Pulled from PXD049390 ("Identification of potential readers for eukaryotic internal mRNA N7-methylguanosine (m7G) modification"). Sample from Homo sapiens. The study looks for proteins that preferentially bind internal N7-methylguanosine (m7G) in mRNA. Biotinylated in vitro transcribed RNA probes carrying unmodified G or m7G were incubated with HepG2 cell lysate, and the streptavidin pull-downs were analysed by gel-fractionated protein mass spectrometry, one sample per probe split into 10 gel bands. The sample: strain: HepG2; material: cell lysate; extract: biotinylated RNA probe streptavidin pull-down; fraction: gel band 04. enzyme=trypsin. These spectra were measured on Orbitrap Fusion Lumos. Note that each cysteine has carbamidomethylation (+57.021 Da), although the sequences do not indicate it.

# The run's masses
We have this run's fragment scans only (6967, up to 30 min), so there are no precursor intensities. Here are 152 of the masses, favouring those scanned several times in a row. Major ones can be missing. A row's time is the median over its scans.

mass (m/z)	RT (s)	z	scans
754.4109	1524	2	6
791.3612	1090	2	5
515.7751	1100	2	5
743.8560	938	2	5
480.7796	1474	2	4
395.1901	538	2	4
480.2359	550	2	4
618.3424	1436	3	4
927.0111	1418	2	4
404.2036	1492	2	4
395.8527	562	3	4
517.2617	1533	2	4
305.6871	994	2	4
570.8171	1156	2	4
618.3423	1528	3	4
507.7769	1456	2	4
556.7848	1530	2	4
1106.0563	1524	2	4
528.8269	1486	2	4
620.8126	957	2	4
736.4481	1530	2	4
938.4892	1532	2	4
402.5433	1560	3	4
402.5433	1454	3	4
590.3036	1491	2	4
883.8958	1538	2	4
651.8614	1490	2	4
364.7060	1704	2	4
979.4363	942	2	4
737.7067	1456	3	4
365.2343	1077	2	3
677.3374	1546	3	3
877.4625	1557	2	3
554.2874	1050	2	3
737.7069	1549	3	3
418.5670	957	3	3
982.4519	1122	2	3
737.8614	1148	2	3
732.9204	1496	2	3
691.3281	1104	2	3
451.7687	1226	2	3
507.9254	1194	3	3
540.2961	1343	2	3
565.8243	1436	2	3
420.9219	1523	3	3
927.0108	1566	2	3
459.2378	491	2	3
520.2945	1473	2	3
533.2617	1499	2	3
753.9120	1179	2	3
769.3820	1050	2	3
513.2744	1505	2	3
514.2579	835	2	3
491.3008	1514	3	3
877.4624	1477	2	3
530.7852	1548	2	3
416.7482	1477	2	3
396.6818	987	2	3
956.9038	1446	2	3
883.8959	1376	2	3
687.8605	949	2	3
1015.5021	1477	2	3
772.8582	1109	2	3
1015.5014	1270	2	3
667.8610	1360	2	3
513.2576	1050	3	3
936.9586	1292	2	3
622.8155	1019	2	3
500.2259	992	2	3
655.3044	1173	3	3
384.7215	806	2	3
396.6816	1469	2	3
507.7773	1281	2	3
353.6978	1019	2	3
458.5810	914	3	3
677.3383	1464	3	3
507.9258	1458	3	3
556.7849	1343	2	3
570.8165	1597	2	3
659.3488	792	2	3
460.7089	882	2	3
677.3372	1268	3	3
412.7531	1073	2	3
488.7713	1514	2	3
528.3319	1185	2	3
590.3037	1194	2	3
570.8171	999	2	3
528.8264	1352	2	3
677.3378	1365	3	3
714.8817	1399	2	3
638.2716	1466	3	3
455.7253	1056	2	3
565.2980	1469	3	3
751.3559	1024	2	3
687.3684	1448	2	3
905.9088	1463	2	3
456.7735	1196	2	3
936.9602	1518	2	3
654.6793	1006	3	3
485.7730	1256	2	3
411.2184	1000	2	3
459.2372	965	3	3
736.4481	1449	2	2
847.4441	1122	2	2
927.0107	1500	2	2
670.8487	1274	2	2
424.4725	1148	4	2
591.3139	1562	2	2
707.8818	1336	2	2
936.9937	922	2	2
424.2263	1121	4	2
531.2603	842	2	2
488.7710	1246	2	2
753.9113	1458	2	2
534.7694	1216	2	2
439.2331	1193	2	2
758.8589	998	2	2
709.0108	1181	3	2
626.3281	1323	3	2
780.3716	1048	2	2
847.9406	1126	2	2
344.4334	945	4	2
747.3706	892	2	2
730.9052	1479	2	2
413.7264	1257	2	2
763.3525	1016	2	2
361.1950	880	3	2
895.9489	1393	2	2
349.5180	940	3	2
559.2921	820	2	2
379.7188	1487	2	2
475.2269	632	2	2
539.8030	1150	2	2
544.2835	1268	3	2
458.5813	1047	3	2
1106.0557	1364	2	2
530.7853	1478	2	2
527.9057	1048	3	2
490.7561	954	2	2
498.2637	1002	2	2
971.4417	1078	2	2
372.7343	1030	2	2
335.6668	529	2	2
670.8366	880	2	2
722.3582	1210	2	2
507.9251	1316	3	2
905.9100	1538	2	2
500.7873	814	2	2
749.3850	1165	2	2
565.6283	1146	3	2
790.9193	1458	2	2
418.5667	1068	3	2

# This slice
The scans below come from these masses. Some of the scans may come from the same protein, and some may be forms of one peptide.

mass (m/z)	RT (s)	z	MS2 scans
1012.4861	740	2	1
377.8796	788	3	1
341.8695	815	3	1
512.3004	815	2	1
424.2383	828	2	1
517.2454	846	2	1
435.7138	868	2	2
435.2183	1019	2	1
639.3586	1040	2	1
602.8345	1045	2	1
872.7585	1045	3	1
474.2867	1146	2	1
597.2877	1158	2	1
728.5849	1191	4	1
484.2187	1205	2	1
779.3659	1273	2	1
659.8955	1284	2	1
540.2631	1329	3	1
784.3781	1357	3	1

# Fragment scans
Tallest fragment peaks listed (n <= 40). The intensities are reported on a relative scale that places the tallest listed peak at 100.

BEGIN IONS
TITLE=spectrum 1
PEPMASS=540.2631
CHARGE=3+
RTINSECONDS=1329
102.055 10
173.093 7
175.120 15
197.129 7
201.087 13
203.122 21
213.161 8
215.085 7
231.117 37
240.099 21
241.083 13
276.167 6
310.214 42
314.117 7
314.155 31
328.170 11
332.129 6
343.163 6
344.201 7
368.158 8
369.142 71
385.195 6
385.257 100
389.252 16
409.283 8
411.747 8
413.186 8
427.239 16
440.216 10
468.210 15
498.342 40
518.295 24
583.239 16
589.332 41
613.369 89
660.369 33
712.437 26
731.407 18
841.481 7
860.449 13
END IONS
Best match: EAMVQAEEAAAEITR
Est. probability: 99%
Other candidates: none
Protein: Nucleolar protein 56 (NOP56, O00567)
Peak labels: 175.12 (y1); 276.17 (y2); 389.25 (y3); 518.30 (y4); 589.33 (y5); 660.37 (y6); 731.41 (y7); 860.45 (y8); 201.09 (b2); 332.13 (b3); 314.12 (b3-H2O); 413.19 (b4-H2O); 102.06 (a1); 173.09 (a2); 343.16 (internal EAAA)

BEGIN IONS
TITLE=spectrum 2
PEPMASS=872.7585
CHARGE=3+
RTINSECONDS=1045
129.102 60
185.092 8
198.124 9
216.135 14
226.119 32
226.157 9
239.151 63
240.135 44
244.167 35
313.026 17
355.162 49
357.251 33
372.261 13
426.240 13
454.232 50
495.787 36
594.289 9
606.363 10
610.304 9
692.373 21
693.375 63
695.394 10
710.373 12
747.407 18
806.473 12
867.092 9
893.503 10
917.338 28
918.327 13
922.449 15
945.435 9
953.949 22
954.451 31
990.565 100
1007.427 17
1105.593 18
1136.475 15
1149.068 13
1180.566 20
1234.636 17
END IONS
Best match: QKPQEVPQENGM(ox)EDPSISFSKPK
Est. probability: 90%
Other candidates: none
Protein: Nucleolar protein 56 (NOP56, O00567)
Peak labels: 244.17 (y2); 372.26 (y3); 606.36 (y5); 806.47 (y7); 990.57 (y9); 495.79 (y9²⁺); 1105.59 (y10); 1234.64 (y11); 953.95 (y17²⁺); 1180.57 (y21²⁺); 129.10 (y1-H2O); 226.16 (y2-H2O); 945.44 (y17-NH3²⁺); 239.15 (b2-H2O); 240.14 (b2-NH3); 594.29 (b5-NH3); 692.37 (b6-H2O); 867.09 (parent-NH3³⁺); 185.09 (internal PS); 198.12 (internal PQ-CO); 216.14 (internal SK); 226.12 (internal PQ); 355.16 (internal PQE); 454.23 (internal PQEV); 954.45 (y17²⁺ M+1)

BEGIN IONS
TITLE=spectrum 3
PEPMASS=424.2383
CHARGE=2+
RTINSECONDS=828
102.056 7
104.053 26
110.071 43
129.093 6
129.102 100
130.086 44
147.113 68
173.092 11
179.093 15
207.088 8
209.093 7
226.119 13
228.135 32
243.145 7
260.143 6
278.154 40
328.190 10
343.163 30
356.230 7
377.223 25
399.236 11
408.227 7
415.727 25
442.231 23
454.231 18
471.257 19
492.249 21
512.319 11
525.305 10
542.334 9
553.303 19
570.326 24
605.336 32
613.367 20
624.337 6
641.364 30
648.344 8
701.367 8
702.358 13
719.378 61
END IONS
Best match: KNLDVMK
Est. probability: 99%
Other candidates: none
Protein: Nucleolar protein 56 (NOP56, O00567)
Peak labels: 147.11 (y1); 278.15 (y2); 377.22 (y3); 492.25 (y4); 605.34 (y5); 719.38 (y6); 243.15 (b2); 356.23 (b3); 471.26 (b4); 570.33 (b5); 701.37 (b6); 129.10 (y1-H2O); 130.09 (y1-NH3); 260.14 (y2-H2O); 702.36 (y6-NH3); 226.12 (b2-NH3); 454.23 (b4-NH3); 553.30 (b5-NH3); 542.33 (a5); 415.73 (parent-NH3²⁺); 228.14 (internal NL); 328.19 (internal LDV); 343.16 (internal NLD); 442.23 (internal NLDV); 104.05 (imm(M))

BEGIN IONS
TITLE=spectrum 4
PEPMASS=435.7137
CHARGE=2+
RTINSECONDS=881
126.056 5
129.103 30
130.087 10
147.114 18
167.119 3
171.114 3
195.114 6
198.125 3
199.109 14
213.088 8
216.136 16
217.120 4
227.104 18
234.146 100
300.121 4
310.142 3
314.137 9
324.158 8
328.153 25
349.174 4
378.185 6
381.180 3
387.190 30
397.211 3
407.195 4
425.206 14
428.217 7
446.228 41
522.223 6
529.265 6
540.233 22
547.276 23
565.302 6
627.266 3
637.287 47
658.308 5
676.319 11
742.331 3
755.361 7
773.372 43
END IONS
Best match: TTESFASK
Est. probability: 40%
Other candidates: none
Protein: Lipoxygenase homology domain-containing protein 1 (LOXHD1, Q8IVV2), if the peptide is right
Peak labels: 147.11 (y1); 234.15 (y2); 637.29 (b6); 129.10 (y1-H2O); 130.09 (y1-NH3); 216.14 (y2-H2O); 217.12 (y2-NH3); 314.14 (b3-H2O)

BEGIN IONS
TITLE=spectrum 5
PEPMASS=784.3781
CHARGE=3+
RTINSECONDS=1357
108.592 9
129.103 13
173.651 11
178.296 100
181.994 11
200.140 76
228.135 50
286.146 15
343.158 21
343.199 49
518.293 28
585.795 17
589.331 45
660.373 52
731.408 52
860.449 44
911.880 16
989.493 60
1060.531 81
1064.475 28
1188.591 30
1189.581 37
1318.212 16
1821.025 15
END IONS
Relative to scan 1, this peptide measures about 732.35 Da heavier. Shared peaks include scan 1's y4, y5, y6, y7 and y8. Shifted by that mass: scan 1's b3 to 1064.48 (b9 here).
Best match: NLDVM(ox)KEAM(ox)VQAEEAAAEITR
Est. probability: 99%
Other candidates: none
Protein: Nucleolar protein 56 (NOP56, O00567)
Peak labels: 518.29 (y4); 589.33 (y5); 660.37 (y6); 731.41 (y7); 860.45 (y8); 989.49 (y9); 1060.53 (y10); 1188.59 (y11); 228.14 (b2); 343.16 (b3); 1064.48 (b9); 585.80 (y11-H2O²⁺); 200.14 (a2)

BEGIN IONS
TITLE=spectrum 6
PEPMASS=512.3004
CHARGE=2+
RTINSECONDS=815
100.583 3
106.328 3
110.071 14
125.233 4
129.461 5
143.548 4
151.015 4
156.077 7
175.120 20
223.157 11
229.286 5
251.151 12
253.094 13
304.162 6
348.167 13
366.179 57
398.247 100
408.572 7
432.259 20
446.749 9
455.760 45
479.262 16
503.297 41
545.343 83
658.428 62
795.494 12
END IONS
Best match: LDHIIKER
Est. probability: 99%
Other candidates: none
Protein: Pescadillo homolog (PES1, O00541)
Peak labels: 175.12 (y1); 304.16 (y2); 432.26 (y3); 545.34 (y4); 658.43 (y5); 795.49 (y6); 398.25 (y6²⁺); 455.76 (y7²⁺); 366.18 (b3); 479.26 (b4); 348.17 (b3-H2O); 503.30 (parent-H2O²⁺); 223.16 (internal HI-CO); 251.15 (internal HI); 253.09 (internal DH); 110.07 (imm(H))

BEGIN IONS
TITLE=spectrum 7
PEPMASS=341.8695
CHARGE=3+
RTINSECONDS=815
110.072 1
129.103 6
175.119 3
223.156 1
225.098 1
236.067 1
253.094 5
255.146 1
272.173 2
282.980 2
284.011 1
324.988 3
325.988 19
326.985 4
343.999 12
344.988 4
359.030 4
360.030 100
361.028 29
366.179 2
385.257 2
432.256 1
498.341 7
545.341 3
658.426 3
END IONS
Same neutral mass as scan 6, in a different charge state and at about the same time. Recurring here: scan 6's b3, y1, y3, y4 and y5.
Best match: LDHIIKER
Est. probability: 90%
Other candidates: none
Protein: Pescadillo homolog (PES1, O00541)
Peak labels: 175.12 (y1); 432.26 (y3); 545.34 (y4); 658.43 (y5); 366.18 (b3); 110.07 (imm(H))

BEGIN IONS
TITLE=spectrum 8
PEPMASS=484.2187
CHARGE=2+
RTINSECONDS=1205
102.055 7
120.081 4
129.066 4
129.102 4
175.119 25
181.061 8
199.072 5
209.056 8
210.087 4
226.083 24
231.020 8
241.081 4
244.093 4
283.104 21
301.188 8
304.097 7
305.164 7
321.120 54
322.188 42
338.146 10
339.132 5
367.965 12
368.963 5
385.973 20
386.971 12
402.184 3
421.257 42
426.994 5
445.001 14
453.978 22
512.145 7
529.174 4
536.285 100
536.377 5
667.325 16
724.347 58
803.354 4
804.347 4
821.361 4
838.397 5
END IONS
Best match: ENGMDVFR
Est. probability: 99%
Other candidates: none
Protein: Pyruvate carboxylase, mitochondrial (PC, P11498)
Peak labels: 175.12 (y1); 322.19 (y2); 421.26 (y3); 536.29 (y4); 667.33 (y5); 724.35 (y6); 838.40 (y7); 244.09 (b2); 305.16 (y2-NH3); 821.36 (y7-NH3); 226.08 (b2-H2O); 283.10 (b3-H2O); 529.17 (b5-H2O); 102.06 (a1); 304.10 (internal GMD); 120.08 (imm(F))

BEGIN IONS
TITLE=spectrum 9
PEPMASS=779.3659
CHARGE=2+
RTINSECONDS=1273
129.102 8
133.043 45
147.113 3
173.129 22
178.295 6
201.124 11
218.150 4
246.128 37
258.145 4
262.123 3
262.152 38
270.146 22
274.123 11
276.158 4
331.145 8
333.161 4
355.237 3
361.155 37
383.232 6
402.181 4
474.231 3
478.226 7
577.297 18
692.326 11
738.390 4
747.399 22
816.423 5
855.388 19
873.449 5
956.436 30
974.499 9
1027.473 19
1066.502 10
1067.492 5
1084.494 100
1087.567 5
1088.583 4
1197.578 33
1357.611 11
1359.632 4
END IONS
Best match: SLCIGATYDVTDSR
Est. probability: 99%
Other candidates: none
Protein: Pescadillo homolog (PES1, O00541)
Peak labels: 262.15 (y2); 478.23 (y4); 577.30 (y5); 692.33 (y6); 855.39 (y7); 956.44 (y8); 1027.47 (y9); 1084.49 (y10); 1197.58 (y11); 1357.61 (y12); 201.12 (b2); 361.16 (b3); 173.13 (a2); 333.16 (a3); 246.13 (internal LC-CO); 274.12 (internal LC); 331.15 (internal CIG); 402.18 (internal CIGA); 133.04 (imm(C(cam)))

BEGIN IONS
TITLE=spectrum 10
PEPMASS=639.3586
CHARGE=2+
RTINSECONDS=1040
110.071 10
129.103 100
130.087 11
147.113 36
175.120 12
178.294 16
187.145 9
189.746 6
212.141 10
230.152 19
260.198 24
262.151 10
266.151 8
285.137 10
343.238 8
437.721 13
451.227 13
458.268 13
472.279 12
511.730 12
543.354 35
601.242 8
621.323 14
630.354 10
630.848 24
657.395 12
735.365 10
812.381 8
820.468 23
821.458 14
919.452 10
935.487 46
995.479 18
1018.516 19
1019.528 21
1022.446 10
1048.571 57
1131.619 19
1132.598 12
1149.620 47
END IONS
Best match: KTIDYNPSVIK
Est. probability: 99%
Other candidates: none
Protein: pre-mRNA 3' end processing protein WDR33 (WDR33, Q9C0J8)
Peak labels: 147.11 (y1); 260.20 (y2); 543.35 (y5); 657.40 (y6); 820.47 (y7); 935.49 (y8); 1048.57 (y9); 1149.62 (y10); 230.15 (b2); 343.24 (b3); 458.27 (b4); 621.32 (b5); 735.37 (b6); 919.45 (b8); 1018.52 (b9); 1131.62 (b10); 129.10 (y1-H2O); 130.09 (y1-NH3); 1132.60 (y10-NH3); 212.14 (b2-H2O); 451.23 (b8-H2O²⁺); 630.35 (parent-H2O²⁺); 630.85 (parent-NH3²⁺)

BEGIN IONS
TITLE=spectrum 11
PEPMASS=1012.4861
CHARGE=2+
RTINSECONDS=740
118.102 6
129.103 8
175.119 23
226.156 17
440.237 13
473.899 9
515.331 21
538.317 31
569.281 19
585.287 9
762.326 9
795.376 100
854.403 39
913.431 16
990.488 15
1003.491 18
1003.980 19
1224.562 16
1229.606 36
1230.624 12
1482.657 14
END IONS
Best match: KSTPKEETVNDPEEAGHR
Est. probability: 90%
Other candidates: none
Protein: Nucleolar protein 56 (NOP56, O00567)
Peak labels: 175.12 (y1); 440.24 (y4); 569.28 (y5); 795.38 (y7); 1224.56 (y11); 1482.66 (y13); 854.40 (y15²⁺); 1229.61 (b11); 1003.49 (parent-H2O²⁺); 1003.98 (parent-NH3²⁺); 226.16 (internal PK); 585.29 (internal PKEET)

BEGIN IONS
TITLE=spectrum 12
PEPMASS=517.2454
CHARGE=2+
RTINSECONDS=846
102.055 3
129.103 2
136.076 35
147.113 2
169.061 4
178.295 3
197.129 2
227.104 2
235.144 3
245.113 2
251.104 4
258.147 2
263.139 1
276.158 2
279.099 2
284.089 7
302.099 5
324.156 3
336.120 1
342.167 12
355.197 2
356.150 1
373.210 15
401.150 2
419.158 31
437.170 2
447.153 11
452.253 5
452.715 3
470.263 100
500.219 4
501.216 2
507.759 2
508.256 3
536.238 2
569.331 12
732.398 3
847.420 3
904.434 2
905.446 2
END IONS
Best match: EGDYVPPEK
Est. probability: 99%
Other candidates: none
Protein: Pescadillo homolog (PES1, O00541)
Peak labels: 147.11 (y1); 276.16 (y2); 373.21 (y3); 470.26 (y4); 569.33 (y5); 732.40 (y6); 847.42 (y7); 904.43 (y8); 302.10 (b3); 129.10 (y1-H2O); 258.15 (y2-H2O); 355.20 (y3-H2O); 452.25 (y4-H2O); 169.06 (b2-H2O); 284.09 (b3-H2O); 447.15 (b4-H2O); 102.06 (a1); 197.13 (internal VP); 227.10 (internal PE); 235.14 (internal YV-CO); 251.10 (internal DY-CO); 263.14 (internal YV); 279.10 (internal DY); 324.16 (internal PPE); 336.12 (internal GDY); 136.08 (imm(Y))

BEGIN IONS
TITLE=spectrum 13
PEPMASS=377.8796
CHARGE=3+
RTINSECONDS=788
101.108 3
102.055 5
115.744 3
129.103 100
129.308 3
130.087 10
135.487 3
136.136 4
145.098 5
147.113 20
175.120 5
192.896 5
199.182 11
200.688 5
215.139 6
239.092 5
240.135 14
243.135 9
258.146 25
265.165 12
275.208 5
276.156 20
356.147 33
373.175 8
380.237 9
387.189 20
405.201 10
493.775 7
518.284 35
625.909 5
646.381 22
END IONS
Best match: KEDIKLEEK
Est. probability: 99%
Other candidates: none
Protein: pre-mRNA 3' end processing protein WDR33 (WDR33, Q9C0J8)
Peak labels: 147.11 (y1); 276.16 (y2); 405.20 (y3); 518.28 (y4); 646.38 (y5); 380.24 (y6²⁺); 258.15 (b2); 373.18 (b3); 129.10 (y1-H2O); 130.09 (y1-NH3); 387.19 (y3-H2O); 240.14 (b2-H2O); 356.15 (b3-NH3); 101.11 (a1); 215.14 (internal LE-CO); 243.14 (internal LE); 102.06 (imm(E))

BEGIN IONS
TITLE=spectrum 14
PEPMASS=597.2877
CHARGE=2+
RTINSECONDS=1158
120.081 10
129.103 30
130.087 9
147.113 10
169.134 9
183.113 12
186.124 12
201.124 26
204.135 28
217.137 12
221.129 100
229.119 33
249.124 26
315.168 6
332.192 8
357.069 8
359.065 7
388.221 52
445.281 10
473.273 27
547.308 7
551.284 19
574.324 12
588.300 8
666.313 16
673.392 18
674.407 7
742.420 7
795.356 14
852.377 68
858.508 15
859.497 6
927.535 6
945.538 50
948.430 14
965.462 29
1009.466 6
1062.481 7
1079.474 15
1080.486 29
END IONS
Best match: LDLGEDYPSGK
Est. probability: 99%
Other candidates: none
Protein: ATP-dependent RNA helicase DHX15 (DHX15, O43143)
Peak labels: 147.11 (y1); 204.14 (y2); 388.22 (y4); 551.28 (y5); 666.31 (y6); 795.36 (y7); 852.38 (y8); 965.46 (y9); 1080.49 (y10); 229.12 (b2); 129.10 (y1-H2O); 130.09 (y1-NH3); 186.12 (y2-H2O); 948.43 (y9-NH3); 1062.48 (y10-H2O); 201.12 (a2)

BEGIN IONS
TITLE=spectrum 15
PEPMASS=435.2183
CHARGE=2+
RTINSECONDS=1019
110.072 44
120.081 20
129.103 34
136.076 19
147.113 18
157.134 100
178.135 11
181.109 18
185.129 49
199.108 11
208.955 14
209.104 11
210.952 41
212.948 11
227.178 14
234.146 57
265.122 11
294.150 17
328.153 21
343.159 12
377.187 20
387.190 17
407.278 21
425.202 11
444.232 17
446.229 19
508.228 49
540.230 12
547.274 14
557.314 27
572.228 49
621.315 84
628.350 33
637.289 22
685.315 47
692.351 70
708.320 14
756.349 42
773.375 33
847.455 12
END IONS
Best match: LAIM(ox)MM(ox)K
Est. probability: 50%
Other candidates: LAIMM(ox)M(ox)K, probability 45%
Localization is not certain.
Protein: Pescadillo homolog (PES1, O00541)
Peak labels, assuming the first: 147.11 (y1); 294.15 (y2); 572.23 (y4); 685.32 (y5); 343.16 (y5²⁺); 756.35 (y6); 185.13 (b2); 129.10 (y1-H2O); 508.23 (y4-CH4SO); 621.32 (y5-CH4SO); 692.35 (y6-CH4SO); 157.13 (a2)

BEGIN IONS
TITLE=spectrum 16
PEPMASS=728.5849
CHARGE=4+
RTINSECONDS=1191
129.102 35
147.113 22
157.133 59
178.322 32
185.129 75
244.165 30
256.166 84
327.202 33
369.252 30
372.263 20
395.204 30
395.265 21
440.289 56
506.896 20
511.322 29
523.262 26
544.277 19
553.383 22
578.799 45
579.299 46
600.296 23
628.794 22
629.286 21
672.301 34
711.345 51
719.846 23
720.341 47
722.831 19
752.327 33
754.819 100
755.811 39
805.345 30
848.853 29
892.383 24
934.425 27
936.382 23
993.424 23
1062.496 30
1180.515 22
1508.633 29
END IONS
Best match: LAALALASSENSSSTPEECEEM(ox)SEKPK
Est. probability: 90%
Other candidates: none
Protein: Nucleolar protein 56 (NOP56, O00567)
Peak labels: 147.11 (y1); 244.17 (y2); 372.26 (y3); 1508.63 (y12); 754.82 (y12²⁺); 805.35 (y13²⁺); 848.85 (y14²⁺); 892.38 (y15²⁺); 185.13 (b2); 256.17 (b3); 369.25 (b4); 440.29 (b5); 129.10 (y1-H2O); 157.13 (a2); 327.20 (internal AALA)
Probable second peptide in the scan: LSGHQFENYSFK, charge 2, m/z 728.85; its peaks: 395.20 (b4); 523.26 (b5); 544.28 (y4); 1062.50 (y8)

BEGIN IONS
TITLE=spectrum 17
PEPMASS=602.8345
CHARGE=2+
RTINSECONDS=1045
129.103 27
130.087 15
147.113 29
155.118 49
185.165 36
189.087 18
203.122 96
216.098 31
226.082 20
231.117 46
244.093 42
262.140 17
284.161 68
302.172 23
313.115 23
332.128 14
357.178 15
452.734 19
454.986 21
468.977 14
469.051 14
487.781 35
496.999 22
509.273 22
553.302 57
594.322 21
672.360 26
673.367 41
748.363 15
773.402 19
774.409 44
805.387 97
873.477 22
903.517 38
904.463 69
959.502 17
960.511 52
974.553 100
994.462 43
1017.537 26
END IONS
Best match: VMAGTLKLEDK
Est. probability: 99%
Other candidates: none
Protein: Pescadillo homolog (PES1, O00541)
Peak labels: 147.11 (y1); 262.14 (y2); 903.52 (y8); 974.55 (y9); 487.78 (y9²⁺); 553.30 (y10²⁺); 231.12 (b2); 129.10 (y1-H2O); 130.09 (y1-NH3); 203.12 (a2); 594.32 (parent-NH3²⁺)
Probable second peptide in the scan: STLVGHDTFTK, charge 2, m/z 603.31; its peaks: 189.09 (b2); 302.17 (b3); 748.36 (y6); 805.39 (y7); 1017.54 (y9)

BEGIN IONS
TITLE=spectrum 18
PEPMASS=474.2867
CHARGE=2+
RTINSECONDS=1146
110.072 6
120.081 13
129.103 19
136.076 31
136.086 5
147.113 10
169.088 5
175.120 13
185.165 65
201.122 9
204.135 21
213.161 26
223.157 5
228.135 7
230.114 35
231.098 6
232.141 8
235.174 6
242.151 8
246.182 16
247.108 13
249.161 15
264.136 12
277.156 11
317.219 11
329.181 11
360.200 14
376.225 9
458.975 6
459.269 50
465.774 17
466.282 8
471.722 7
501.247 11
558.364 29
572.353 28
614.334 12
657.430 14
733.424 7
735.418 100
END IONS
Best match: no confident match

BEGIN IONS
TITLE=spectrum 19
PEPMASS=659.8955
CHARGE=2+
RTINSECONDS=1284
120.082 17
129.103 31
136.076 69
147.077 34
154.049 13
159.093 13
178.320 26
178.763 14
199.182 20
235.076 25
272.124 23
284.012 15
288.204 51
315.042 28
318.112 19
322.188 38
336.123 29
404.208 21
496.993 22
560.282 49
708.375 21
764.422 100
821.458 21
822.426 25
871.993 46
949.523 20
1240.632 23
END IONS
Best match: KKLQLSLADFR
Est. probability: 90%
Other candidates: none
Protein: Pescadillo homolog (PES1, O00541)
Peak labels: 322.19 (y2); 708.38 (y6); 821.46 (y7); 949.52 (y8); 120.08 (imm(F))

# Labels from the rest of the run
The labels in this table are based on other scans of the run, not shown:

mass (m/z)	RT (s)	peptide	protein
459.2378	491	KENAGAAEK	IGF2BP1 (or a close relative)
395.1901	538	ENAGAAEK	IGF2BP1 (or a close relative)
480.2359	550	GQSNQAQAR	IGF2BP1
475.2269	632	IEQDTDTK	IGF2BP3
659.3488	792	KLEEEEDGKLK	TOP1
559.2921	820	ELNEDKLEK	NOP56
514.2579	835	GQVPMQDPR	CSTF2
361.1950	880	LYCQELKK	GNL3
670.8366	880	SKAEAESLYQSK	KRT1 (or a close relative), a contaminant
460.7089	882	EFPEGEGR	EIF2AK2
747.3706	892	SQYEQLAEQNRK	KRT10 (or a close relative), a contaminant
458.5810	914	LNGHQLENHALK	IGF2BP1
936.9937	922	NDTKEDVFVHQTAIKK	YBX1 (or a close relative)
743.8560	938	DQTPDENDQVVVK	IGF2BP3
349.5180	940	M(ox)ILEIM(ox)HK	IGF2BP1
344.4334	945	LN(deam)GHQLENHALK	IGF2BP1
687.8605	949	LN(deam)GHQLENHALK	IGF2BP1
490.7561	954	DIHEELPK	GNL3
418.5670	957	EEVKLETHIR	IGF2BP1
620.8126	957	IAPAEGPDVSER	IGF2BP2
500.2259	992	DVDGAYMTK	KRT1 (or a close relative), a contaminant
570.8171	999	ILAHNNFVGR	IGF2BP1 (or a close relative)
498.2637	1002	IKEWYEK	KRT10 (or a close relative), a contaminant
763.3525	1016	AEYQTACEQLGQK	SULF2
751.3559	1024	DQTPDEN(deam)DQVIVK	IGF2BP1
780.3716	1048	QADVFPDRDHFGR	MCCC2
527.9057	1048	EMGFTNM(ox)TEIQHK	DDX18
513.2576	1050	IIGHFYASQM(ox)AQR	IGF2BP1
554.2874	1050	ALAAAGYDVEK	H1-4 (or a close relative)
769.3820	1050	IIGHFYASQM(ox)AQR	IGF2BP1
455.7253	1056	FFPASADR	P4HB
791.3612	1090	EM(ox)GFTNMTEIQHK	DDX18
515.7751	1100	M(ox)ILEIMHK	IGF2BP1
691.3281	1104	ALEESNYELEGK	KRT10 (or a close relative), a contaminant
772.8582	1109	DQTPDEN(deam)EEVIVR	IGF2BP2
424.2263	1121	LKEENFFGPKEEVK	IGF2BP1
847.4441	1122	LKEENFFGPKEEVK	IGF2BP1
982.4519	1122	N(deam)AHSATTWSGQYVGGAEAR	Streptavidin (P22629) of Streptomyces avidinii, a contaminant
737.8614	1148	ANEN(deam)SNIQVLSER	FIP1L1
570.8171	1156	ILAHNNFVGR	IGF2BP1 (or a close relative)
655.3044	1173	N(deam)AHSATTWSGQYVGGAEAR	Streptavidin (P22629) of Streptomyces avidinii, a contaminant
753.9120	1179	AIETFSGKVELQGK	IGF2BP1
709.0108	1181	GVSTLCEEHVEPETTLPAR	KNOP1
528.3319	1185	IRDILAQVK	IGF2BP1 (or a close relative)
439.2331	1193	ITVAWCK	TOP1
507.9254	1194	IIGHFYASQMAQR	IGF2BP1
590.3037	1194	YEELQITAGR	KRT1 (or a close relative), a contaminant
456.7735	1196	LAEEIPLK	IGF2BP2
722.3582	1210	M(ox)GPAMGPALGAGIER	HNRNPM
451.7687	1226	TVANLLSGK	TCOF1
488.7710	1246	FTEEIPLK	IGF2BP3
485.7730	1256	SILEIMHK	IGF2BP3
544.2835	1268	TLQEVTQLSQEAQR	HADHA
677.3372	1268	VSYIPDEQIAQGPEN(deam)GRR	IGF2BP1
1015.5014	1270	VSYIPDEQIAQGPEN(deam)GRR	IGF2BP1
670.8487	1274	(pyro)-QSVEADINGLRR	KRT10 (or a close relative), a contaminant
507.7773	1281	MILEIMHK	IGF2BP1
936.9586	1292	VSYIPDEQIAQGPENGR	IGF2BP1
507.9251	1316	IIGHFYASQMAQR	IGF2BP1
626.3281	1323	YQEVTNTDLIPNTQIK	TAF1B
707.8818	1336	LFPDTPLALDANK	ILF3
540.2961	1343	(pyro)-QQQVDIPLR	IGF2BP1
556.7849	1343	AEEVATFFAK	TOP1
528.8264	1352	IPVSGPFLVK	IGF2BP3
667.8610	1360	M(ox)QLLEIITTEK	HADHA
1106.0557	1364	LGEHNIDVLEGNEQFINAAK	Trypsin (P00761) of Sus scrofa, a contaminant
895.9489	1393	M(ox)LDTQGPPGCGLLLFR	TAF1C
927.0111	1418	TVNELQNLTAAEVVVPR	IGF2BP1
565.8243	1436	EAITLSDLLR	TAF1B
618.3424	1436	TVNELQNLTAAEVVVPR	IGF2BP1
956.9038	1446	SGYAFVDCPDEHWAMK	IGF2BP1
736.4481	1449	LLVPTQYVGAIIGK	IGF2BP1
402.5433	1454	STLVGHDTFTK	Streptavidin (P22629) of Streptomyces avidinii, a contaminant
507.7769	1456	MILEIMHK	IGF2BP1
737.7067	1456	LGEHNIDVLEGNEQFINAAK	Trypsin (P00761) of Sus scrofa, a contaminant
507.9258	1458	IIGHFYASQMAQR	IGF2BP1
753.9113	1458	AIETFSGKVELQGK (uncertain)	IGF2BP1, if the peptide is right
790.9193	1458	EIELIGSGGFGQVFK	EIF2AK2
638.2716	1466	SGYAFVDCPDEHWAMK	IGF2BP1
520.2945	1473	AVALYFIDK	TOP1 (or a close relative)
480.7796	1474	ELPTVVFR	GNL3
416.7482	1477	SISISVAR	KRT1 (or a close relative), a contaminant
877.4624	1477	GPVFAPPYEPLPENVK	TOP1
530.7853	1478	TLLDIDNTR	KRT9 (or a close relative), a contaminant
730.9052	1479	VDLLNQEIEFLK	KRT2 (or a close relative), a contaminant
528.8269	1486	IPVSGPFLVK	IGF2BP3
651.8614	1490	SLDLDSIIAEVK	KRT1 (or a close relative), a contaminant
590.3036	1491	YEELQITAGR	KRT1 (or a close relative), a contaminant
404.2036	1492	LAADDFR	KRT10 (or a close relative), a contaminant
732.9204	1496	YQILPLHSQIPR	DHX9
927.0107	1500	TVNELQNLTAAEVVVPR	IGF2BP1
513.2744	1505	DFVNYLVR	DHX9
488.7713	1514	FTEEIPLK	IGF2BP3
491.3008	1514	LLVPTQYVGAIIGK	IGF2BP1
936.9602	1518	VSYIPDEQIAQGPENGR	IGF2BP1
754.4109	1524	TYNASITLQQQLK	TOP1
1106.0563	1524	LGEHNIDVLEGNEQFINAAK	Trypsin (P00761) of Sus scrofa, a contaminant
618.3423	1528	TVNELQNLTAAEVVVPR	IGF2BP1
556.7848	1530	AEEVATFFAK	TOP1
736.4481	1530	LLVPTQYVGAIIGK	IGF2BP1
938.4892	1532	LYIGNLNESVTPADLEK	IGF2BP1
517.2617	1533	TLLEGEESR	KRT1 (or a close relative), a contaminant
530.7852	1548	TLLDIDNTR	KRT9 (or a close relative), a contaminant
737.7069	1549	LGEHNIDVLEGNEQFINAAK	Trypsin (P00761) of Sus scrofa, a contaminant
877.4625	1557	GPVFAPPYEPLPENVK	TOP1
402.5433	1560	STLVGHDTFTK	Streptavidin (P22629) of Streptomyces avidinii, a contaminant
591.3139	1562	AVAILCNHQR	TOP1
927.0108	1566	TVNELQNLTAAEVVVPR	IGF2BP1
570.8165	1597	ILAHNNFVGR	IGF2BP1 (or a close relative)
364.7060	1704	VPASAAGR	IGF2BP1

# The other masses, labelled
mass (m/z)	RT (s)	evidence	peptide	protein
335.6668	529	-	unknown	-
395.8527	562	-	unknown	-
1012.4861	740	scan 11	KSTPKEETVNDPEEAGHR	NOP56
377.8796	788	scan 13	KEDIKLEEK	WDR33
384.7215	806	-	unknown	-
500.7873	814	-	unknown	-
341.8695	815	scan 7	LDHIIKER	PES1
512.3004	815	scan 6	LDHIIKER	PES1
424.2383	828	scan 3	KNLDVMK	NOP56
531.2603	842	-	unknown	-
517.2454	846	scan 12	EGDYVPPEK	PES1
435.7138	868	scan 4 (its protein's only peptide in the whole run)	TTESFASK (only a guess)	LOXHD1, if the peptide is right (rests on one peptide)
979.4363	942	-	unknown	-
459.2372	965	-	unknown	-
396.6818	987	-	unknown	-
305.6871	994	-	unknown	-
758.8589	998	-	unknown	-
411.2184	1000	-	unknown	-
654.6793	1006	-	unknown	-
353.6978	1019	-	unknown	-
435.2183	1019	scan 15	LAIM(ox)MM(ox)K (site uncertain)	PES1
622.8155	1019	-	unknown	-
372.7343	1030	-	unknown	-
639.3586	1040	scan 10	KTIDYNPSVIK	WDR33
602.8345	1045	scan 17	VMAGTLKLEDK	PES1
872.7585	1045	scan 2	QKPQEVPQENGM(ox)EDPSISFSKPK	NOP56
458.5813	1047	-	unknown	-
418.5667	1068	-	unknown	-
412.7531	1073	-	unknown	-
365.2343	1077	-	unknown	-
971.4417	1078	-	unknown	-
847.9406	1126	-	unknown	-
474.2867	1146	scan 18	unknown	-
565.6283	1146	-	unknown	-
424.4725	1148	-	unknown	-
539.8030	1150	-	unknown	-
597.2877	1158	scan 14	LDLGEDYPSGK	DHX15
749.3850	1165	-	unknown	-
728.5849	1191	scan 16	LAALALASSENSSSTPEECEEM(ox)SEKPK	NOP56
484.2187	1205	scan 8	ENGMDVFR	PC
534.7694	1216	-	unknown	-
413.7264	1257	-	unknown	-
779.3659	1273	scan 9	SLCIGATYDVTDSR	PES1
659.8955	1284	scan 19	KKLQLSLADFR	PES1
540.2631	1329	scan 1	EAMVQAEEAAAEITR	NOP56
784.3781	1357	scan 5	NLDVM(ox)KEAM(ox)VQAEEAAAEITR	NOP56
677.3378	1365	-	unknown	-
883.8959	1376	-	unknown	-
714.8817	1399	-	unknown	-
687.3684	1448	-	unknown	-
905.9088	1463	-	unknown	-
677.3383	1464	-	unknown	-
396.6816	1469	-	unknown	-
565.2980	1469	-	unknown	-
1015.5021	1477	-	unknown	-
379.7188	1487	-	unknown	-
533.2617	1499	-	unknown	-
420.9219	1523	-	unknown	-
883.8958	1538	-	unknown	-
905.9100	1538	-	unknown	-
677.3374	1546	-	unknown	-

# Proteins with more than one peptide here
- Scans 1, 2, 3, 5, 11 and 16: 6 peptides of Nucleolar protein 56 (NOP56, O00567). These scans cover residues 416-437, 454-480, 485-507 and 536-553 of its 594 residues.
- Scans 6, 7, 9, 12, 15, 17 and 19: 6 peptides of Pescadillo homolog (PES1, O00541). These scans cover residues 25-35, 116-123, 359-372, 431-439, 511-521 and 535-541 of its 588 residues.
- Scans 10 and 13: 2 peptides of pre-mRNA 3' end processing protein WDR33 (WDR33, Q9C0J8). These scans cover residues 55-65 and 526-534 of its 1336 residues.